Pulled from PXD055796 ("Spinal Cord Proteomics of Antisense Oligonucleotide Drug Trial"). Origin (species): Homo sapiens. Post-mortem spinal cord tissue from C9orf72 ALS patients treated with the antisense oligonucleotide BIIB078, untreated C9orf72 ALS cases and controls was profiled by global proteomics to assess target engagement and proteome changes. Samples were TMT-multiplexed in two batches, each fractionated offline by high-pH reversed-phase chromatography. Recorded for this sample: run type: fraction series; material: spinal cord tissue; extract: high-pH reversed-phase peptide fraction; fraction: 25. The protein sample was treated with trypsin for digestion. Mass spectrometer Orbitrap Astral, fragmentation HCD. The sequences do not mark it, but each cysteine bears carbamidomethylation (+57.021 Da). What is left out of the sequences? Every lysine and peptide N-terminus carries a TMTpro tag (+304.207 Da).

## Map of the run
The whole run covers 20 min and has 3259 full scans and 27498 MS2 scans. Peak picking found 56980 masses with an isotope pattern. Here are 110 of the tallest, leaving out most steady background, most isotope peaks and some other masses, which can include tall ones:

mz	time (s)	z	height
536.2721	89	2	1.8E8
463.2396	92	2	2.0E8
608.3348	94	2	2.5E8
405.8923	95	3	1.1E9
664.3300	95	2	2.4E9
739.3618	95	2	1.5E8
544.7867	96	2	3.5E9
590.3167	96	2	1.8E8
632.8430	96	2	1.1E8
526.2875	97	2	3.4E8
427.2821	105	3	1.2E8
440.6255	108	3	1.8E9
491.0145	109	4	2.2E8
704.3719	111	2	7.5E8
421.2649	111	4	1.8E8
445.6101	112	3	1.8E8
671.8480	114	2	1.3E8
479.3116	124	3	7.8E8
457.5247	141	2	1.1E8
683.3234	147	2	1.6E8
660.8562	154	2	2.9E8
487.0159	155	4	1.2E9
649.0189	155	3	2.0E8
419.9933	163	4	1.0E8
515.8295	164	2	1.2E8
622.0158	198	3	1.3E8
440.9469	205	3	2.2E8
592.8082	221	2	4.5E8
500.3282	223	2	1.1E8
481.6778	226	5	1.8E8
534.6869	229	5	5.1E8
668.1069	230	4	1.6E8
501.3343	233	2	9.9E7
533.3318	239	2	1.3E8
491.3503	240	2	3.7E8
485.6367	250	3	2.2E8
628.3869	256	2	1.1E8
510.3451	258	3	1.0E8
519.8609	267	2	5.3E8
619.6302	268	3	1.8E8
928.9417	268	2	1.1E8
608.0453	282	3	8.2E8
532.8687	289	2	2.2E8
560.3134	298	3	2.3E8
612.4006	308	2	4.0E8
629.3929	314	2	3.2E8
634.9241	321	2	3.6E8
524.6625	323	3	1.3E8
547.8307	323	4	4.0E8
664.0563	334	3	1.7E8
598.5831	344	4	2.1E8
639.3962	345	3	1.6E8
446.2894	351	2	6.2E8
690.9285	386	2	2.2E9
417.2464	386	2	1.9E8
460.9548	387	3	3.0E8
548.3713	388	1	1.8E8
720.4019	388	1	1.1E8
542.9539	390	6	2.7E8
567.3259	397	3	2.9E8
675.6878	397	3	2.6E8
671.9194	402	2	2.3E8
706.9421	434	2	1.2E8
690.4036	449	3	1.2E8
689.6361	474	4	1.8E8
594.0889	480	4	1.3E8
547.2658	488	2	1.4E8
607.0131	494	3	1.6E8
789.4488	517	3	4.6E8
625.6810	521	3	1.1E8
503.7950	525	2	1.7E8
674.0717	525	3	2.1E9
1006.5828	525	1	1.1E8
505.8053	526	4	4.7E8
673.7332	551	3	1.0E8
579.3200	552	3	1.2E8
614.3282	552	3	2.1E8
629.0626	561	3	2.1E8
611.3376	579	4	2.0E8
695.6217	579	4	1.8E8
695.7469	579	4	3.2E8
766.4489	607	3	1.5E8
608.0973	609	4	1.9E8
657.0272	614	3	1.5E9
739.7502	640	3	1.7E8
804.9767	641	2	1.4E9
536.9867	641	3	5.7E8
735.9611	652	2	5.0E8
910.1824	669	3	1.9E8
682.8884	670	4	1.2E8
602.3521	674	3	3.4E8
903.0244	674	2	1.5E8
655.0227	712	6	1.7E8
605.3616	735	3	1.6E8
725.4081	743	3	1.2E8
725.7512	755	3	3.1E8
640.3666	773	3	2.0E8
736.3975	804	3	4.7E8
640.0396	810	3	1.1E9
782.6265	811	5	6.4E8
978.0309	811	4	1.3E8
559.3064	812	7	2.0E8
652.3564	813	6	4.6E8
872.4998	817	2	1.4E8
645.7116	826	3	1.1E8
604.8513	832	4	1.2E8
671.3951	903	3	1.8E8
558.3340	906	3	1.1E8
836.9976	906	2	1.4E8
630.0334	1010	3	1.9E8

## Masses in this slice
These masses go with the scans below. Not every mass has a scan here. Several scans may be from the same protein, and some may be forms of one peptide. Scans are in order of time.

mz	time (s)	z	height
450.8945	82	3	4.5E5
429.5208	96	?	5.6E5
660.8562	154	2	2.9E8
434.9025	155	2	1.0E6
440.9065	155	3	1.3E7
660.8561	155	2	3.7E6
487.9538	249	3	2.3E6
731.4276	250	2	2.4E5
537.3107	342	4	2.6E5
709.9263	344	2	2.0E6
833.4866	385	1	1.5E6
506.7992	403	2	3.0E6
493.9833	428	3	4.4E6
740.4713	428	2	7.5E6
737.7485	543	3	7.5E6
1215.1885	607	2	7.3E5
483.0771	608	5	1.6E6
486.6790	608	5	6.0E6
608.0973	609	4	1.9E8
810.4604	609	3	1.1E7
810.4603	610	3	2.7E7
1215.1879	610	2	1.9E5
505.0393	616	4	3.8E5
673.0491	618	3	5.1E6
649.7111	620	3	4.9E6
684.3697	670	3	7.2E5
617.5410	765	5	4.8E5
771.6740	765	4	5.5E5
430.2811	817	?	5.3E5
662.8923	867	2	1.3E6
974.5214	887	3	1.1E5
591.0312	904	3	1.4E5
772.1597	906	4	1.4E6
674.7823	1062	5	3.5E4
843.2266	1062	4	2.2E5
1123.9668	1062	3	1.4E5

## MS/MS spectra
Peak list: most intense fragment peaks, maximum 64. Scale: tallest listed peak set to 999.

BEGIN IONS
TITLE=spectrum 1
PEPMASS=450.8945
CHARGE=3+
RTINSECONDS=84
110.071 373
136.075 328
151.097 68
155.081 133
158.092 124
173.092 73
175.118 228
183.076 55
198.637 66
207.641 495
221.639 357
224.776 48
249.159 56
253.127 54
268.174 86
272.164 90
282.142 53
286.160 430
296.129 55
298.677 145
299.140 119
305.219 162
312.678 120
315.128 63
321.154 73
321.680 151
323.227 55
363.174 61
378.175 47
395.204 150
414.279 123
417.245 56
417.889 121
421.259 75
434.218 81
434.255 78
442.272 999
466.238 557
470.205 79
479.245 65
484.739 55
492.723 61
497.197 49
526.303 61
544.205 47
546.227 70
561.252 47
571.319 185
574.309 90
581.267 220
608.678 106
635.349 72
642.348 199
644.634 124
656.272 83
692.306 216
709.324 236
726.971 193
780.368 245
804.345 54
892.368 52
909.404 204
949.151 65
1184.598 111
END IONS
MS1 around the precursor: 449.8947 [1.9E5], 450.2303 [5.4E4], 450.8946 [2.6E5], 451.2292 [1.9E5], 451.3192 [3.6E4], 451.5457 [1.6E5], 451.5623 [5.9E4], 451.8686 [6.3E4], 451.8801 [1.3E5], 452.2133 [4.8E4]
Assigned peaks:
175.12: y1
395.20: y3
466.24: y4
581.27: y5
709.32: y6
780.37: y7
909.40: y8
442.27: b1
221.64: b1(2+)
571.32: b2
286.16: b2(2+)
642.35: b3
321.68: b3(2+)
158.09: y1-NH3
321.15: y2-NH3
378.18: y3-NH3
692.31: y6-NH3
892.37: y8-NH3
312.68: b3-H2O(2+)
434.22: b5-H2O(2+)
414.28: a1
315.13: internal AQD
110.07: immonium H
136.08: immonium Y
Ranking:
* HEAQDAGYR: secure
Protein: Serine/threonine-protein phosphatase 2B catalytic subunit beta isoform (PPP3CB, P16298) (or a close relative)

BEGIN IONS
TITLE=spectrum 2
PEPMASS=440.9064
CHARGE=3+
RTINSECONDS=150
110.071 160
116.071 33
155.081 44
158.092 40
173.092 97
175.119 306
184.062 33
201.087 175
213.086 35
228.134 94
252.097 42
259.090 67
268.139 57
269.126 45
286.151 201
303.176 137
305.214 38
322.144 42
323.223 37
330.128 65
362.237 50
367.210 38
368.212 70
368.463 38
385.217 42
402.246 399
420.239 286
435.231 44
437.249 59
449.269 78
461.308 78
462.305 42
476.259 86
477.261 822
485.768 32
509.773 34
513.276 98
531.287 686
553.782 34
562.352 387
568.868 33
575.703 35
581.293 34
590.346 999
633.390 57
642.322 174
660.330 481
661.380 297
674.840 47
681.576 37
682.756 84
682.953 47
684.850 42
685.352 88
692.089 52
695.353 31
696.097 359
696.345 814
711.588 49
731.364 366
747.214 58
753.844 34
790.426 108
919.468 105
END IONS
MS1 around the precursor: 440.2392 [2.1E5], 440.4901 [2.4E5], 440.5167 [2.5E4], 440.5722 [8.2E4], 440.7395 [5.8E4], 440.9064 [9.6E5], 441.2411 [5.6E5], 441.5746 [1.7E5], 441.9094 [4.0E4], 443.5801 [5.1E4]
Assigned peaks:
175.12: y1
303.18: y2
402.25: y3
531.29: y4
660.33: y5
731.36: y6
420.24: b1
477.26: b2
590.35: b3
661.38: b4
790.43: b5
919.47: b6
158.09: y1-NH3
286.15: y2-NH3
385.22: y3-NH3
513.28: y4-H2O
642.32: y5-H2O
449.27: a2
562.35: a3
633.39: a4
435.23: prec-NH3(3+)
173.09: internal AE-CO
201.09: internal AE
228.13: internal VQ
259.09: internal EE
330.13: internal AEE
305.21: intact tag
Ranking:
* DGLAEEVQR: secure
Protein: Alpha-internexin (INA, Q16352)

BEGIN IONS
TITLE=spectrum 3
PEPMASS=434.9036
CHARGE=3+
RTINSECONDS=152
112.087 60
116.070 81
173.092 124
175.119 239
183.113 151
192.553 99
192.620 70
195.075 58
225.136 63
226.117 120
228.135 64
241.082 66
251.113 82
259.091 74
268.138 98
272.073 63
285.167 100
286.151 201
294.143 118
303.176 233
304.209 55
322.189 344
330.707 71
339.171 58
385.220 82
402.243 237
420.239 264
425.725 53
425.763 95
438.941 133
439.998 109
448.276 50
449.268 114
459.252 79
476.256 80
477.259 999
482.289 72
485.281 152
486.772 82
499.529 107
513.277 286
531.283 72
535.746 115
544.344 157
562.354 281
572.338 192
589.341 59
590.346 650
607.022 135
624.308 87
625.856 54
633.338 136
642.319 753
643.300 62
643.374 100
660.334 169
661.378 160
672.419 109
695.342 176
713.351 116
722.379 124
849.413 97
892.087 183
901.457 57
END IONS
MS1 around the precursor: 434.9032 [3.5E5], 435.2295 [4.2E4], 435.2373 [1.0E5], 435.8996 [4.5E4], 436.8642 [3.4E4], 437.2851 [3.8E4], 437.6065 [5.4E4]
Compared with scan 2, this peptide measures about 18.01 Da lighter. Recurring here: that scan's b1, b2, b3, b4, y1, y2, y3 and y4. Shifted by that mass: that scan's b6 to 901.46, y5 to 642.32, y6 to 713.35.
Assigned peaks:
175.12: y1
303.18: y2
402.24: y3
531.28: y4
642.32: y5
713.35: y6
420.24: b1
477.26: b2
590.35: b3
661.38: b4
901.46: b6
285.17: y2-H2O
286.15: y2-NH3
385.22: y3-NH3
513.28: y4-H2O
624.31: y5-H2O
695.34: y6-H2O
459.25: b2-H2O
572.34: b3-H2O
643.37: b4-H2O
449.27: a2
562.35: a3
228.14: internal VQ
241.08: internal E(-h2o)E
112.09: immonium R-NH3
Ranking:
* DGLAE(-h2o)EVQR: uncertain
* DGLAEE(-h2o)VQR: outside chance
Protein: Alpha-internexin (INA, Q16352)

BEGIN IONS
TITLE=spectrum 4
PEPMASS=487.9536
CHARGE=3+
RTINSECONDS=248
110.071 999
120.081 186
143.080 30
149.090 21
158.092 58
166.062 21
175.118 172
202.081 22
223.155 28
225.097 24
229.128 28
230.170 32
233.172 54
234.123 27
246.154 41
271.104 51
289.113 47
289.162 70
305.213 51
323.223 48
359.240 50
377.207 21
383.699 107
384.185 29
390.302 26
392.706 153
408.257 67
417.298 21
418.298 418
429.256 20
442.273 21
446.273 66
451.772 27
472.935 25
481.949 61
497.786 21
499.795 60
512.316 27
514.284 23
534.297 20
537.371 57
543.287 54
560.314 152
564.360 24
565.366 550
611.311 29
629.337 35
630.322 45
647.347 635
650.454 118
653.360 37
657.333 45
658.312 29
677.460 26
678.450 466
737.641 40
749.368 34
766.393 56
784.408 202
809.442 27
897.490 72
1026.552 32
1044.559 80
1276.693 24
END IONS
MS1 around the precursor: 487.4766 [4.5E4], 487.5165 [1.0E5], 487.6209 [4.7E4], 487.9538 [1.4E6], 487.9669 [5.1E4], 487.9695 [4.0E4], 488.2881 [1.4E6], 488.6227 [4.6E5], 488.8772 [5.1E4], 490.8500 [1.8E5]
Assigned peaks:
175.12: y1
246.15: y2
359.24: y3
446.27: y4
560.31: y5
647.35: y6
784.41: y7
392.71: y7(2+)
897.49: y8
1044.56: y9
418.30: b1
565.37: b2
678.45: b3
408.26: b4(2+)
451.77: b5(2+)
158.09: y1-NH3
229.13: y2-NH3
543.29: y5-NH3
629.34: y6-H2O
630.32: y6-NH3
766.39: y7-H2O
383.70: y7-H2O(2+)
1026.55: y9-H2O
499.80: b6-H2O(2+)
390.30: a1
537.37: a2
650.45: a3
481.95: prec-H2O(3+)
202.08: internal SN
225.10: internal HS
271.10: internal SNS-H2O
289.11: internal SNS
110.07: immonium H
120.08: immonium F
305.21: intact tag
Ranking:
* IFLHSNSIAR: secure
Protein: Asporin (ASPN, Q9BXN1)

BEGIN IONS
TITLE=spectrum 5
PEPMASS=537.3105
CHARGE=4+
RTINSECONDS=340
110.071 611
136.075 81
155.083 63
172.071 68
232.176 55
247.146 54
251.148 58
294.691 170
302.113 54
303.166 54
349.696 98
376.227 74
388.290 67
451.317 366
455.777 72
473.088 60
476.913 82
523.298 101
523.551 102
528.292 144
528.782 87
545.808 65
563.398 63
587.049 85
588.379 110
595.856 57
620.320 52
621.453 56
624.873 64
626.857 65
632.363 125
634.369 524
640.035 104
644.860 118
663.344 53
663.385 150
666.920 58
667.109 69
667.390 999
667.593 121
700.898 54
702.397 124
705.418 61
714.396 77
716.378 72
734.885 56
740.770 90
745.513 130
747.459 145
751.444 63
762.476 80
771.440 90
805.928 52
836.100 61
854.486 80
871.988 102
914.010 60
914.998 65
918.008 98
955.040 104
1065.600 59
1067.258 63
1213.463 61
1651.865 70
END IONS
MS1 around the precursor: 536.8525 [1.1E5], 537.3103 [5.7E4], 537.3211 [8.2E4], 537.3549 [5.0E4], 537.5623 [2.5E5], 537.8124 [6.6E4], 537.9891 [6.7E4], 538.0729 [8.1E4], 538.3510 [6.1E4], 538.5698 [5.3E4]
Assigned peaks:
451.32: y1
588.38: y2
294.69: y2(2+)
751.44: y3
376.23: y3(2+)
251.15: y3(3+)
634.37: b3
747.46: b4
528.29: b7(2+)
805.93: y11-NH3(2+)
110.07: immonium H
136.08: immonium Y
Ranking:
* LTDIHGNVLQYHK: secure
Protein: 3'(2'),5'-bisphosphate nucleotidase 1 (BPNT1, O95861)

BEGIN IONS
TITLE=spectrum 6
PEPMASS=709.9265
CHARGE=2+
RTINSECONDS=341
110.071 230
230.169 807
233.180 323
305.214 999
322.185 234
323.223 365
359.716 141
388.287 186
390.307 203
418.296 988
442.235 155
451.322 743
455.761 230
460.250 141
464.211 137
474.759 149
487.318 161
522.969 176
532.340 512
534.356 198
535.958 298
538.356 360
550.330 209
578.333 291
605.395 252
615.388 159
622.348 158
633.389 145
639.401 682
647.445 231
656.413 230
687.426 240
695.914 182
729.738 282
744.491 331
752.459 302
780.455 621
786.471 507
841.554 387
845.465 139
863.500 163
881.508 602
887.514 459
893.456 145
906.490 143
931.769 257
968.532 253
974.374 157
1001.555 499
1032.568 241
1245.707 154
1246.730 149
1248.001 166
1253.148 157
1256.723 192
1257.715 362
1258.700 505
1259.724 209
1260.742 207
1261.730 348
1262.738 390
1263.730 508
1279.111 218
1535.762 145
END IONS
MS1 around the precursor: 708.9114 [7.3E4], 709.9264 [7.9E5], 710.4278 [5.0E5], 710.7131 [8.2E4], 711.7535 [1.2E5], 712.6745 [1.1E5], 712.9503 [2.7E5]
Assigned peaks:
451.32: y1
538.36: y2
639.40: y3
786.47: y4
887.51: y5
1001.56: y6
418.30: b1
532.34: b2
633.39: b3
780.46: b4
881.51: b5
968.53: b6
615.39: b3-H2O
863.50: b5-H2O
390.31: a1
605.40: a3
752.46: a4
464.21: internal NTFT
305.21: intact tag
Ranking:
* LNTFTSK: secure
Protein: Coronin-1B (CORO1B, Q9BR76)

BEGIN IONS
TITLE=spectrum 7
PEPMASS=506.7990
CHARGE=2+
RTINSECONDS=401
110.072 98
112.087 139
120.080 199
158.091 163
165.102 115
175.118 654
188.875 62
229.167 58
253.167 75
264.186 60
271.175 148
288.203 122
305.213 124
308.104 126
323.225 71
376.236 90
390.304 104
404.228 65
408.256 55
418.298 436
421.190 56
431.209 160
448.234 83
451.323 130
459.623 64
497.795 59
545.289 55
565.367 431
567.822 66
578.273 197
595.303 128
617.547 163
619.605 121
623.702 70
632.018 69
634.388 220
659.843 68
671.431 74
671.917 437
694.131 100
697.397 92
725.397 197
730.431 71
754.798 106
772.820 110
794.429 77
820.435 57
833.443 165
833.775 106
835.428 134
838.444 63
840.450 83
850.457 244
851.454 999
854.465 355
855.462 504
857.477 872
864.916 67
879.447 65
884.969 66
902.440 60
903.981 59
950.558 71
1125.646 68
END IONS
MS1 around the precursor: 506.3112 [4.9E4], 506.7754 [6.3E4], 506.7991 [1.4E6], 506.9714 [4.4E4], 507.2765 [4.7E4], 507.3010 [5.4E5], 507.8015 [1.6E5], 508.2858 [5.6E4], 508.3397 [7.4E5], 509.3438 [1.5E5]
Assigned peaks: no ion series assigned
Ranking: none found

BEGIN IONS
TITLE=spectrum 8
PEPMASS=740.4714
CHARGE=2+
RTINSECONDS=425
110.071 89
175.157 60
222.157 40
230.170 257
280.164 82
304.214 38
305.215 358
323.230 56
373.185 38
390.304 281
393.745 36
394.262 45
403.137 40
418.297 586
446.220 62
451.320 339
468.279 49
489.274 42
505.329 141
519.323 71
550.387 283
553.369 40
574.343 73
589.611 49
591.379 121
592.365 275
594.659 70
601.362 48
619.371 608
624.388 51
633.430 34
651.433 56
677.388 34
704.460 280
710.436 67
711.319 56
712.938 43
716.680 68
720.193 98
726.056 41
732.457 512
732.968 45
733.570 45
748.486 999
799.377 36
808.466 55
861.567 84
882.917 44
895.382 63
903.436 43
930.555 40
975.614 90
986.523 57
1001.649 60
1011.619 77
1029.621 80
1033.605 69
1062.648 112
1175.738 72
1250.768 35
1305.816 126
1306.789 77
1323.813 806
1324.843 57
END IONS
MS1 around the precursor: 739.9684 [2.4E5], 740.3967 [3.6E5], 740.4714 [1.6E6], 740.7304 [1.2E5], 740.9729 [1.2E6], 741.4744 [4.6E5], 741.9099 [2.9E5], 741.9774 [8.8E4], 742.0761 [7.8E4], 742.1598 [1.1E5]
Assigned peaks:
451.32: y1
550.39: y2
651.43: y3
748.49: y4
861.57: y5
975.61: y6
1062.65: y7
418.30: b1
505.33: b2
619.37: b3
732.46: b4
930.56: b6
1029.62: b7
633.43: y3-H2O
601.36: b3-H2O
1011.62: b7-H2O
390.30: a1
591.38: a3
704.46: a4
305.22: intact tag
Ranking:
* ISNLPTVK: secure
Protein: Glutathione S-transferase A1 (GSTA1, P08263) (or a close relative)

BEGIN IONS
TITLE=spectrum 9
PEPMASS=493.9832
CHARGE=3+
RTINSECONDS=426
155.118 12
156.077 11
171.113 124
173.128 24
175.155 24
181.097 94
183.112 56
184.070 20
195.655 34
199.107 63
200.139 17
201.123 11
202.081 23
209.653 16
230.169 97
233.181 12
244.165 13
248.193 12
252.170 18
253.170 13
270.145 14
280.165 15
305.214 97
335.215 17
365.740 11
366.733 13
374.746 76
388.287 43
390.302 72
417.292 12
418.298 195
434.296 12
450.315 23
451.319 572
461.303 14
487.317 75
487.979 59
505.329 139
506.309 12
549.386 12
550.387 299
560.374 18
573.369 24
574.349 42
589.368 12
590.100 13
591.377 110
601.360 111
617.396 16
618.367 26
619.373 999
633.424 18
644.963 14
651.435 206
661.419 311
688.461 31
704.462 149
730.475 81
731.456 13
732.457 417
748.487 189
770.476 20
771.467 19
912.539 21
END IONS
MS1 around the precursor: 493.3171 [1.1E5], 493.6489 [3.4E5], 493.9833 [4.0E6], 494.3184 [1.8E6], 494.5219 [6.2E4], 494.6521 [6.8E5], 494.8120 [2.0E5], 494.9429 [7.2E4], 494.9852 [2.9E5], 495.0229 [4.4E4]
The same neutral mass as scan 8, in a different charge state and at about the same time. Recurring here: scan 8's b1, b2, b3, b4, y1, y2, y3 and y4.
Assigned peaks:
451.32: y1
550.39: y2
651.44: y3
748.49: y4
374.75: y4(2+)
418.30: b1
505.33: b2
619.37: b3
732.46: b4
434.30: y1-NH3
633.42: y3-H2O
730.48: y4-H2O
731.46: y4-NH3
365.74: y4-H2O(2+)
487.32: b2-H2O
601.36: b3-H2O
912.54: b6-H2O
390.30: a1
591.38: a3
704.46: a4
487.98: prec-H2O(3+)
171.11: internal PT-CO
173.13: internal TV-CO
181.10: internal PT-H2O
183.11: internal TV-H2O
184.07: internal SN-H2O
199.11: internal PT
201.12: internal TV
202.08: internal SN
305.21: intact tag
Ranking:
* ISNLPTVK: secure
Protein: Glutathione S-transferase A1 (GSTA1, P08263) (or a close relative)

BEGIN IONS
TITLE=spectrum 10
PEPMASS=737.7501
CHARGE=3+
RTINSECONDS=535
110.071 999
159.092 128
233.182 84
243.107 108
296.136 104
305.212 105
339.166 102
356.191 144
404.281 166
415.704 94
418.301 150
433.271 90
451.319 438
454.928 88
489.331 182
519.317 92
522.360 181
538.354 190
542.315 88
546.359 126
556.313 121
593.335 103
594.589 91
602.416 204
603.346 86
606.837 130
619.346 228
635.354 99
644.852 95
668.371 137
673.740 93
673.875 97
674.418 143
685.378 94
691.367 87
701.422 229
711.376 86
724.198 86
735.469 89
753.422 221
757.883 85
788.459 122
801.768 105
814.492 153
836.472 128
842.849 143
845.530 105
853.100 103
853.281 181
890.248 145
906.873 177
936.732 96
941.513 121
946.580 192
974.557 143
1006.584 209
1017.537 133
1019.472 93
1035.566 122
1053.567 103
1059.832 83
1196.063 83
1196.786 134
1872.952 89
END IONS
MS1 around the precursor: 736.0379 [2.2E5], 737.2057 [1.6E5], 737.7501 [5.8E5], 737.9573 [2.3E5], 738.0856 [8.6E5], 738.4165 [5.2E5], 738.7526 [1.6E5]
Assigned peaks:
451.32: y1
538.35: y2
701.42: y3
814.49: y4
619.35: y8(2+)
418.30: b1
489.33: b2
602.42: b3
845.53: b5
974.56: b6
556.31: b7(2+)
606.84: b8(2+)
635.35: b9(2+)
296.14: internal HTG
110.07: immonium H
159.09: immonium W
305.21: intact tag
Ranking:
* LALWGEHTGQLYSK: secure
Protein: Apolipoprotein B-100 (APOB, P04114)

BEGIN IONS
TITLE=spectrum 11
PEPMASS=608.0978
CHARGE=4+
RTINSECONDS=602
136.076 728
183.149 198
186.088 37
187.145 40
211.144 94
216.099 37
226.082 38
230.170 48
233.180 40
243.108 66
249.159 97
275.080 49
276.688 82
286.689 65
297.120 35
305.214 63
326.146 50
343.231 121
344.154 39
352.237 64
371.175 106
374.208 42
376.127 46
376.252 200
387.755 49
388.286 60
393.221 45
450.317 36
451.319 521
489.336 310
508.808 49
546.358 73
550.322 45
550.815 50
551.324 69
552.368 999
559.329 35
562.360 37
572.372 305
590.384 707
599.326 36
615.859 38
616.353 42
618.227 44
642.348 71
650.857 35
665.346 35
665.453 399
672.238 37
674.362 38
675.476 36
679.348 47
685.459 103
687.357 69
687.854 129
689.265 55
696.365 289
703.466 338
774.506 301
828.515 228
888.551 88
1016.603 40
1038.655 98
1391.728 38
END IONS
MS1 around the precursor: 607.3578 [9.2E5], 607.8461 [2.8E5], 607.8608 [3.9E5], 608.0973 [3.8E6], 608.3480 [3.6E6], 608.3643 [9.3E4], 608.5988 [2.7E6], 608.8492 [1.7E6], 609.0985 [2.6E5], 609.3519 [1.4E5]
Assigned peaks:
451.32: y1
552.37: y2
276.69: y2(2+)
665.45: y3
828.52: y4
1038.66: y6
376.25: b1
489.34: b2
590.38: b3
703.47: b4
774.51: b5
888.55: b6
1016.60: b7
1391.73: b10
572.37: b3-H2O
685.46: b4-H2O
675.48: a4
183.15: internal PL-CO
186.09: internal AN
211.14: internal PL
216.10: internal TN
243.11: internal NQ
275.08: internal NC
326.15: internal NQT-H2O
344.15: internal NQT
371.18: internal CPL
374.21: internal PLY
376.13: internal TNC
136.08: immonium Y
305.21: intact tag
Ranking:
* AITIANQTNCPLYITK: secure
Protein: Dihydropyrimidinase-related protein 2 (DPYSL2, Q16555)

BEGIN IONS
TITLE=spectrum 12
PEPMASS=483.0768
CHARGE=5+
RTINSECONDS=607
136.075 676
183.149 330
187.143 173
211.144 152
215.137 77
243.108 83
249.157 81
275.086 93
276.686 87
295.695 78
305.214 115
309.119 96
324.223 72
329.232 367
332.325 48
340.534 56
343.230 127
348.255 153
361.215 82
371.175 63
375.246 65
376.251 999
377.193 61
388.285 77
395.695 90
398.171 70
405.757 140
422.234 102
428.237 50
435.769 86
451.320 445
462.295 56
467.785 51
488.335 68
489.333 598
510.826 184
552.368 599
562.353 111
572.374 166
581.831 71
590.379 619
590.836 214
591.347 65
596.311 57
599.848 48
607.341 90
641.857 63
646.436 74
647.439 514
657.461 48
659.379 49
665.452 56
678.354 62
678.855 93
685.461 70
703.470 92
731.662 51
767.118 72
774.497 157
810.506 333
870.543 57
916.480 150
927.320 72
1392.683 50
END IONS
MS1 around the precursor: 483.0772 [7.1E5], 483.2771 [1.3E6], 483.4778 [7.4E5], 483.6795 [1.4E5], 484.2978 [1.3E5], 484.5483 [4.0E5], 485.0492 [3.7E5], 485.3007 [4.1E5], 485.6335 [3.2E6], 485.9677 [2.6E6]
Assigned peaks: no ion series assigned
Ranking: no confident match

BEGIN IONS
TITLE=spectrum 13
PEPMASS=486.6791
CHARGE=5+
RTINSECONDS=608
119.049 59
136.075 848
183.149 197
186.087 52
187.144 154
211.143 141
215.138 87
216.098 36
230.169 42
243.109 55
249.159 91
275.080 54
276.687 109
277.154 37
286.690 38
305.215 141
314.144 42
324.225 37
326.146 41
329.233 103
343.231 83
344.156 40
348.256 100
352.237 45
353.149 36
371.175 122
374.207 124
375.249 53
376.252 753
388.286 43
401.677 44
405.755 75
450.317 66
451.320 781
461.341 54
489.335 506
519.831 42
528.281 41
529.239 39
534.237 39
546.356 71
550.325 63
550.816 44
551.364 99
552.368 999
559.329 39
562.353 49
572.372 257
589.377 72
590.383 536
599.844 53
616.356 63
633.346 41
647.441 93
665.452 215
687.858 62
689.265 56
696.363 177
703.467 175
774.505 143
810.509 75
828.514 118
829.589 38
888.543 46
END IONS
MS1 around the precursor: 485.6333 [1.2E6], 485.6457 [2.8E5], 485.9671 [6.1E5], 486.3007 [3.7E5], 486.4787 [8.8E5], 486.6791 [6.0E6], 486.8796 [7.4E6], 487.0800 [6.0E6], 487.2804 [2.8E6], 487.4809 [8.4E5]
Same neutral mass as scan 11, in a different charge state and at about the same time. Shared peaks include scan 11's b4, b5, b6, y1, y2, y2(2+), y3 and y4.
Assigned peaks:
451.32: y1
552.37: y2
276.69: y2(2+)
665.45: y3
828.51: y4
519.83: y6(2+)
599.84: y7(2+)
376.25: b1
489.34: b2
590.38: b3
703.47: b4
774.51: b5
888.54: b6
647.44: y3-H2O
324.23: y3-H2O(2+)
810.51: y4-H2O
405.76: y4-H2O(2+)
572.37: b3-H2O
348.26: a1
461.34: a2
183.15: internal PL-CO
186.09: internal AN
187.14: internal IT-CO
211.14: internal PL
215.14: internal IT
216.10: internal TN
243.11: internal NQ
249.16: internal LY-CO
275.08: internal NC
277.15: internal LY
314.14: internal ANQ
326.15: internal NQT-H2O
344.16: internal NQT
371.18: internal CPL
374.21: internal PLY
534.24: internal CPLY
136.08: immonium Y
305.22: intact tag
Ranking:
* AITIANQTNCPLYITK: secure
Protein: Dihydropyrimidinase-related protein 2 (DPYSL2, Q16555)

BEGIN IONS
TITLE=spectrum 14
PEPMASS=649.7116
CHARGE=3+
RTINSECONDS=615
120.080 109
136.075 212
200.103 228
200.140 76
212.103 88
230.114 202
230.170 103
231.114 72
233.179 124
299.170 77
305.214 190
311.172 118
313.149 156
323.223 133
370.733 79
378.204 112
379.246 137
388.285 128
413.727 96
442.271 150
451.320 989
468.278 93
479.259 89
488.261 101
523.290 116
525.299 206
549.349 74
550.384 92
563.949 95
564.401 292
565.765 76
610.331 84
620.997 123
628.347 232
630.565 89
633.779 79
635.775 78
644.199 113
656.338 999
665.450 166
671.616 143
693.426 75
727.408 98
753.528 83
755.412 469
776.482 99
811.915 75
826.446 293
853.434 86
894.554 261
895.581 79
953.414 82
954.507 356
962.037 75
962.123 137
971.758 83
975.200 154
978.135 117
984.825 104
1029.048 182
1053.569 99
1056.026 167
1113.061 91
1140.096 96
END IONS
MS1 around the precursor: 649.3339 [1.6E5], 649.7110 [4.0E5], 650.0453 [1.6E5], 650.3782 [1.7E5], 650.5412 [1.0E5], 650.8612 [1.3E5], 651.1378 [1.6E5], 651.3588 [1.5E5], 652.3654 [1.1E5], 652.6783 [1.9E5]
Assigned peaks:
451.32: y1
564.40: y2
665.45: y3
894.55: y5
468.28: b1
525.30: b2
656.34: b3
755.41: b4
826.45: b5
954.51: b6
1053.57: b7
776.48: y4-NH3
628.35: a3
727.41: a4
200.10: internal AQ
212.10: internal TQ-H2O
230.11: internal TQ
231.11: internal MV
299.17: internal VAQ
136.08: immonium Y
305.21: intact tag
Ranking:
* YGMVAQVTQTLK: secure
Protein: Apolipoprotein B-100 (APOB, P04114)

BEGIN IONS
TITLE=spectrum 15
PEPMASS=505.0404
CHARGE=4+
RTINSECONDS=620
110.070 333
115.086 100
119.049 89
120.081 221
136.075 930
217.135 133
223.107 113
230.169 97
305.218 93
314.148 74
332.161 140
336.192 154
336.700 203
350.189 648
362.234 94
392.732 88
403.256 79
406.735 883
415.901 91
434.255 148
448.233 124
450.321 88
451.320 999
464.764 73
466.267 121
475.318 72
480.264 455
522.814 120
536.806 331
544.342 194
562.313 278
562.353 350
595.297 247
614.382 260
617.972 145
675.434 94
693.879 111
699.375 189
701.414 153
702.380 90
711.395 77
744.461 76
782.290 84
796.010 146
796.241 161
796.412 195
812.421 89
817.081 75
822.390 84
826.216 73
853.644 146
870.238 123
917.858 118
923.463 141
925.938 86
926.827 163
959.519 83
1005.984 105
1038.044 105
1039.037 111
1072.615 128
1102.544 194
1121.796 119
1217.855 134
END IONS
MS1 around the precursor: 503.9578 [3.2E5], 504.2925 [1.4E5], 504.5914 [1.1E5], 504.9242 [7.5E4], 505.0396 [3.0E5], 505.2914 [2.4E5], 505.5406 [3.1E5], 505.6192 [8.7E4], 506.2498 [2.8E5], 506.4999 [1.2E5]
Assigned peaks:
451.32: y1
614.38: y2
701.41: y3
434.26: b1
562.31: b2
699.38: b3
350.19: b3(2+)
406.74: b4(2+)
959.52: b5
480.26: b5(2+)
1072.62: b6
536.81: b6(2+)
702.38: b9(2+)
464.76: y5-NH3(2+)
693.88: b9-NH3(2+)
314.15: internal PFS-H2O
332.16: internal PFS
110.07: immonium H
120.08: immonium F
136.08: immonium Y
Ranking:
* EQHLFLPFSYK: secure
Protein: Apolipoprotein B-100 (APOB, P04114)

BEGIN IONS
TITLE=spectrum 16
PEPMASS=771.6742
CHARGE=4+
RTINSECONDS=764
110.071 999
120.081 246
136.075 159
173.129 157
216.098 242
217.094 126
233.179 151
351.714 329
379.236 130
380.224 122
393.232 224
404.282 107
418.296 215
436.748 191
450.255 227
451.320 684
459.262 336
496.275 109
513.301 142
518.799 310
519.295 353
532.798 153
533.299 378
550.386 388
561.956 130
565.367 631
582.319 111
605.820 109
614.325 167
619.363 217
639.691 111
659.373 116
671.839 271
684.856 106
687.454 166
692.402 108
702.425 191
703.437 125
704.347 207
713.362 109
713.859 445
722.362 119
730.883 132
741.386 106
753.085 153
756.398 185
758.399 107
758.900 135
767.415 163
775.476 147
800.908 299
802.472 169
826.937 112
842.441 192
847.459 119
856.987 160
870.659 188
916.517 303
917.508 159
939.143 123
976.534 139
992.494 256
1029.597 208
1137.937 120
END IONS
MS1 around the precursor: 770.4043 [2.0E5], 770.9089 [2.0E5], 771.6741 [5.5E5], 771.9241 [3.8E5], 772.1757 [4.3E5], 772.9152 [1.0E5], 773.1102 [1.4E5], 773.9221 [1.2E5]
Assigned peaks:
451.32: y1
550.39: y2
687.45: y3
802.47: y4
916.52: y5
1029.60: y6
418.30: b1
565.37: b2
702.43: b3
351.71: b3(2+)
917.51: b5
459.26: b5(2+)
532.80: b6(2+)
614.33: b7(2+)
671.84: b8(2+)
722.36: b9(2+)
393.23: b4-H2O(2+)
450.26: b5-H2O(2+)
605.82: b7-NH3(2+)
713.36: b9-H2O(2+)
713.86: b9-NH3(2+)
767.42: prec-NH3(4+)
216.10: internal TN
110.07: immonium H
120.08: immonium F
136.08: immonium Y
Ranking:
* LFHTNFYDTVGTIQLINDHVK: secure
Protein: Kallistatin (SERPINA4, P29622)

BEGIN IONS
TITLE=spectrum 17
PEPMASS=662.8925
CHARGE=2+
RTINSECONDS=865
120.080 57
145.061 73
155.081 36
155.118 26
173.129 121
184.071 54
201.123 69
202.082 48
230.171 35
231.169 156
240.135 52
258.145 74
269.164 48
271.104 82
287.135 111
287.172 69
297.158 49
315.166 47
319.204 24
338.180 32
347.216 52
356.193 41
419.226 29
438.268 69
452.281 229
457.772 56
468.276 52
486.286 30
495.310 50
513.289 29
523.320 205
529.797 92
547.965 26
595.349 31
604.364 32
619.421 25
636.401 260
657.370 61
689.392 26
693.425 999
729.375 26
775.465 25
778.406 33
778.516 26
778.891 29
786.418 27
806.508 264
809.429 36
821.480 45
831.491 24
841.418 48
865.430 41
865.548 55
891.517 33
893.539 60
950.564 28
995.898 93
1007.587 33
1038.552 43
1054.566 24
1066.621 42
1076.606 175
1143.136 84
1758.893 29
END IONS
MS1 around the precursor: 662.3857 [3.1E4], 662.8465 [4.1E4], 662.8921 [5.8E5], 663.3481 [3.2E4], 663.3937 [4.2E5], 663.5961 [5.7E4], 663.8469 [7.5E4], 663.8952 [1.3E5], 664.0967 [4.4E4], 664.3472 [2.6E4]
Assigned peaks:
231.17: y2
689.39: y8
452.28: b1
523.32: b2
636.40: b3
693.43: b4
806.51: b5
893.54: b6
950.56: b7
1007.59: b8
1076.61: b9-H2O
778.52: a5
865.55: a6
145.06: internal SG
173.13: internal LS-CO
184.07: internal SGG-H2O
201.12: internal LS
202.08: internal SGG
240.14: internal GLS-H2O
258.15: internal GLS
315.17: internal GLSG
120.08: immonium F
Ranking:
* FALGLSGGSLV: secure
Protein: 6-phosphogluconolactonase (PGLS, O95336)

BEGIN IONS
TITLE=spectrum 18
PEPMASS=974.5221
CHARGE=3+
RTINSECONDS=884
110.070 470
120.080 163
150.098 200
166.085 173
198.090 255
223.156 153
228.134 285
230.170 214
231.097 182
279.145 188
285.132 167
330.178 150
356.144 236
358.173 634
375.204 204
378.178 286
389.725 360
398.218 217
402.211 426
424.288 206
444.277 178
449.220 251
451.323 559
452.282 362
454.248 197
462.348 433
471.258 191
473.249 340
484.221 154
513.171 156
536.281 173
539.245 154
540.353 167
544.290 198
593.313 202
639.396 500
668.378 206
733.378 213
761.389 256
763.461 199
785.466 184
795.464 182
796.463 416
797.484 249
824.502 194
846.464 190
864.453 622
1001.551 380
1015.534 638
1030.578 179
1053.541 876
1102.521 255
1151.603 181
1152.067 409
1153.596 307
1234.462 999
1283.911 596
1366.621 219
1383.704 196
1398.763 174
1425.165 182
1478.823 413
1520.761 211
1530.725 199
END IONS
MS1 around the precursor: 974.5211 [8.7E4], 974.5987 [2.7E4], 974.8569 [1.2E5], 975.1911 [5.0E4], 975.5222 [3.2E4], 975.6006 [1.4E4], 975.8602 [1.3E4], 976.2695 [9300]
Compared with scan 6, the neutral mass is about 1502.71 Da heavier. Shared peaks include that scan's y1, y3 and y6.
Assigned peaks:
451.32: y1
639.40: y3
1001.55: y6
1398.76: y9
452.28: b1
795.46: b4
1053.54: b6
424.29: a1
356.14: internal EEP
358.17: internal PPY
375.20: internal FLN
398.22: internal IHF
471.26: internal PPYI
110.07: immonium H
120.08: immonium F
Ranking:
* FEITEEPPYIHFLNTFTSK: favoured
Protein: Coronin-1B (CORO1B, Q9BR76), if the peptide is right

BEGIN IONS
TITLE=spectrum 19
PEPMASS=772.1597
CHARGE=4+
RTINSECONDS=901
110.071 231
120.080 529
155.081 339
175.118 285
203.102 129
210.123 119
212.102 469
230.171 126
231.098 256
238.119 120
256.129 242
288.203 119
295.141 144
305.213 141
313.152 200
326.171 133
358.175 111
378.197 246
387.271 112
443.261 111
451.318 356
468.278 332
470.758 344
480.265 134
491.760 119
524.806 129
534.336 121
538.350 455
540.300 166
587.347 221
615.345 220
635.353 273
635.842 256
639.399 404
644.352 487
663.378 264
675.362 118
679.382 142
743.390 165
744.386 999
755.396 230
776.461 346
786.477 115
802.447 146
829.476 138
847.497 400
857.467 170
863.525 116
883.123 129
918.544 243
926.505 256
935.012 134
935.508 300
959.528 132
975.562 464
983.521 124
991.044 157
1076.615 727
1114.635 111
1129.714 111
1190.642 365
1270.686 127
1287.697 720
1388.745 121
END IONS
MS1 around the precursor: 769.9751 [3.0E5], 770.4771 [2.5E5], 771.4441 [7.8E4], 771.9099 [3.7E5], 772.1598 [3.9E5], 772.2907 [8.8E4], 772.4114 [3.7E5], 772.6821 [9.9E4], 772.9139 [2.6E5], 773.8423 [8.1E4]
Assigned peaks:
451.32: y1
538.35: y2
639.40: y3
1114.64: y7
935.01: y13(2+)
743.39: y16(3+)
468.28: b1
615.35: b2
744.39: b3
857.47: b4
926.51: y13-NH3(2+)
587.35: a2
829.48: a4
358.18: internal PPY
110.07: immonium H
120.08: immonium F
305.21: intact tag
935.51: y13(2+) 13C
Ranking:
* YFEITEEPPYIHFLNTFTSK isolated at M+1: secure
Protein: Coronin-1B (CORO1B, Q9BR76)

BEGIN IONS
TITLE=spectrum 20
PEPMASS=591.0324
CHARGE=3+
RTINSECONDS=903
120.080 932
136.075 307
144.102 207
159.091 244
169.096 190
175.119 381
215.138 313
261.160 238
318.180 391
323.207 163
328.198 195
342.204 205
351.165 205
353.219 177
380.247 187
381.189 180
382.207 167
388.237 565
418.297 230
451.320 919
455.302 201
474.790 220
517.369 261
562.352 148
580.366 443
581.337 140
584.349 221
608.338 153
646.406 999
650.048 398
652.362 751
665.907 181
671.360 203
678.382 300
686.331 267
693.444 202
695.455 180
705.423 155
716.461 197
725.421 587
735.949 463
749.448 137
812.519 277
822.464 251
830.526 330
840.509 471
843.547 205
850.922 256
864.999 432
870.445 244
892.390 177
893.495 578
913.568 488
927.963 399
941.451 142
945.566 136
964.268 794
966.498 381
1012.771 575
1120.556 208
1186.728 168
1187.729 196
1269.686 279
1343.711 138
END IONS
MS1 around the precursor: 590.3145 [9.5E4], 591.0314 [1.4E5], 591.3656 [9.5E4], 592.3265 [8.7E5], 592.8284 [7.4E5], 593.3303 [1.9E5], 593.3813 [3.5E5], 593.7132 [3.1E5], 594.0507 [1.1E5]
Assigned peaks:
451.32: y1
580.37: y2
693.44: y3
840.51: y4
418.30: b1
517.37: b2
646.41: b3
830.53: b5
562.35: y2-H2O
812.52: b5-H2O
913.57: b6-H2O
342.20: internal VEL
120.08: immonium F
Ranking:
* LVELATFLEK: secure
Protein: Myoferlin (MYOF, Q9NZM1)

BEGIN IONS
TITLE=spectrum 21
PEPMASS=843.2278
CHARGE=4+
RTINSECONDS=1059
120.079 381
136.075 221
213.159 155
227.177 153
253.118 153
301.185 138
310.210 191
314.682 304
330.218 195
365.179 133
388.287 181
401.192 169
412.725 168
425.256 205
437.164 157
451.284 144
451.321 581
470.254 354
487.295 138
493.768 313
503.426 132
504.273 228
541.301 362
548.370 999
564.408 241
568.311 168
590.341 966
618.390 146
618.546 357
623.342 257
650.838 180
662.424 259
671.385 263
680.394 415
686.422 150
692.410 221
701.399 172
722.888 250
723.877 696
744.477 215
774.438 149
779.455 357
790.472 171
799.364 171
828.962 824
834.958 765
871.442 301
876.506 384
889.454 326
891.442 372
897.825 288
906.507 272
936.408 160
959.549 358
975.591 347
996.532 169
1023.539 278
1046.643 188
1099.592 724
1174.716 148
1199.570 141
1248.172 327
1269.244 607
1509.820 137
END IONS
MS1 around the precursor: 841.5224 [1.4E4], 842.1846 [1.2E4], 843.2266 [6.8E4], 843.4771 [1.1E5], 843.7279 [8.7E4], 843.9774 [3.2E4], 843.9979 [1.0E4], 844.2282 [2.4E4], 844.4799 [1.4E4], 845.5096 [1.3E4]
Assigned peaks:
451.32: y1
548.37: y2
662.42: y3
1046.64: y7
1174.72: y8
590.34: b3
889.45: b6
1099.59: b8
871.44: b6-H2O
120.08: immonium F
Ranking:
* GIDPDSPLFQAILDNPVVQLGLTNPK: probable
Protein: Ubiquitin-associated domain-containing protein 1 (UBAC1, Q9BSL1)

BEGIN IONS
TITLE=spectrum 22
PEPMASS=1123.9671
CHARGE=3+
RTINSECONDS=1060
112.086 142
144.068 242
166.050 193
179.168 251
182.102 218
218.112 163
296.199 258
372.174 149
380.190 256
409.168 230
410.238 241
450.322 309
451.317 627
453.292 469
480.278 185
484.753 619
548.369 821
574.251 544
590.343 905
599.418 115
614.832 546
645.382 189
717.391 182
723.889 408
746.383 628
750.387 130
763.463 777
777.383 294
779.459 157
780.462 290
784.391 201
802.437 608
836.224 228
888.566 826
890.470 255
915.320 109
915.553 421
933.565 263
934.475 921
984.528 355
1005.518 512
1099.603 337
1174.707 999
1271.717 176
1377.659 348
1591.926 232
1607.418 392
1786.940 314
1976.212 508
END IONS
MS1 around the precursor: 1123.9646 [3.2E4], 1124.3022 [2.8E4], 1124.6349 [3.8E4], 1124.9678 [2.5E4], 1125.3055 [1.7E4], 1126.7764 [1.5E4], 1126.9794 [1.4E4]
Same neutral mass as scan 21, in a different charge state and at about the same time. The peaks in common include that scan's b3, b8, y1, y2 and y8.
Assigned peaks:
451.32: y1
548.37: y2
763.46: y4
933.57: y6
1174.71: y8
590.34: b3
1099.60: b8
1786.94: b14
645.38: y3-NH3
915.55: y6-H2O
410.24: internal NPVV
Ranking:
* GIDPDSPLFQAILDNPVVQLGLTNPK: probable
Protein: Ubiquitin-associated domain-containing protein 1 (UBAC1, Q9BSL1)

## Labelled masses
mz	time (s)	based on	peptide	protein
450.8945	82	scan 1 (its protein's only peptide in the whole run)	HEAQDAGYR	PPP3CB (or a close relative) (rests on one peptide)
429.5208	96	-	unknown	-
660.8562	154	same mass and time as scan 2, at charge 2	DGLAEEVQR	INA
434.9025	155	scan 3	DGLAE(-h2o)EVQR (site uncertain)	INA
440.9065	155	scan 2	DGLAEEVQR	INA
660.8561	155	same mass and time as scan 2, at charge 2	DGLAEEVQR	INA
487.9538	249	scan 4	IFLHSNSIAR	ASPN
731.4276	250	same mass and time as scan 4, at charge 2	IFLHSNSIAR	ASPN
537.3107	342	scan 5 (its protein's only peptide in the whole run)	LTDIHGNVLQYHK	BPNT1 (rests on one peptide)
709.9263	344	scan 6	LNTFTSK	CORO1B
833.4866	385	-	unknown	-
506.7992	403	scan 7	unknown	-
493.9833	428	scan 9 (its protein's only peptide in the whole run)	ISNLPTVK	GSTA1 (or a close relative) (rests on one peptide)
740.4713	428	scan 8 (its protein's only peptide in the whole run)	ISNLPTVK	GSTA1 (or a close relative) (rests on one peptide)
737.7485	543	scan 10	LALWGEHTGQLYSK	APOB
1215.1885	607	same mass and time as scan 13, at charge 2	AITIANQTNCPLYITK	DPYSL2
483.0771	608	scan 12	unknown	-
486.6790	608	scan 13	AITIANQTNCPLYITK	DPYSL2
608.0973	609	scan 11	AITIANQTNCPLYITK	DPYSL2
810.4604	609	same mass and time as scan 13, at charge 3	AITIANQTNCPLYITK	DPYSL2
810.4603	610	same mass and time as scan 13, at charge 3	AITIANQTNCPLYITK	DPYSL2
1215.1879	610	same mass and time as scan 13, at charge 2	AITIANQTNCPLYITK	DPYSL2
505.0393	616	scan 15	EQHLFLPFSYK	APOB
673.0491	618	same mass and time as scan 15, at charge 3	EQHLFLPFSYK	APOB
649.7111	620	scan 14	YGMVAQVTQTLK	APOB
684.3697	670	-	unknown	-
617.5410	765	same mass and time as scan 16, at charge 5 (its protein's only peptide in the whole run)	LFHTNFYDTVGTIQLINDHVK	SERPINA4 (rests on one peptide)
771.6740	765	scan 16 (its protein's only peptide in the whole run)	LFHTNFYDTVGTIQLINDHVK	SERPINA4 (rests on one peptide)
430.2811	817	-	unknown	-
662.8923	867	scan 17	FALGLSGGSLV	PGLS
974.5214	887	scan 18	FEITEEPPYIHFLNTFTSK (uncertain)	CORO1B, if the peptide is right
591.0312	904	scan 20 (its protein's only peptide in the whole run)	LVELATFLEK	MYOF (rests on one peptide)
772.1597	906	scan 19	YFEITEEPPYIHFLNTFTSK isolated at M+1	CORO1B
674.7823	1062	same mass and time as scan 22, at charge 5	GIDPDSPLFQAILDNPVVQLGLTNPK	UBAC1
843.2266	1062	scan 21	GIDPDSPLFQAILDNPVVQLGLTNPK	UBAC1
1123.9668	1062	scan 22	GIDPDSPLFQAILDNPVVQLGLTNPK	UBAC1

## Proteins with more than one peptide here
- Scans 6 and 19: 2 peptides of Coronin-1B (CORO1B, Q9BR76). These scans cover residues 294-313 of its 489 residues. Scan 18 may belong here too.
- Scans 10, 14 and 15: 3 peptides of Apolipoprotein B-100 (APOB, P04114). These scans cover residues 263-273, 276-287 and 1917-1930 of its 4563 residues.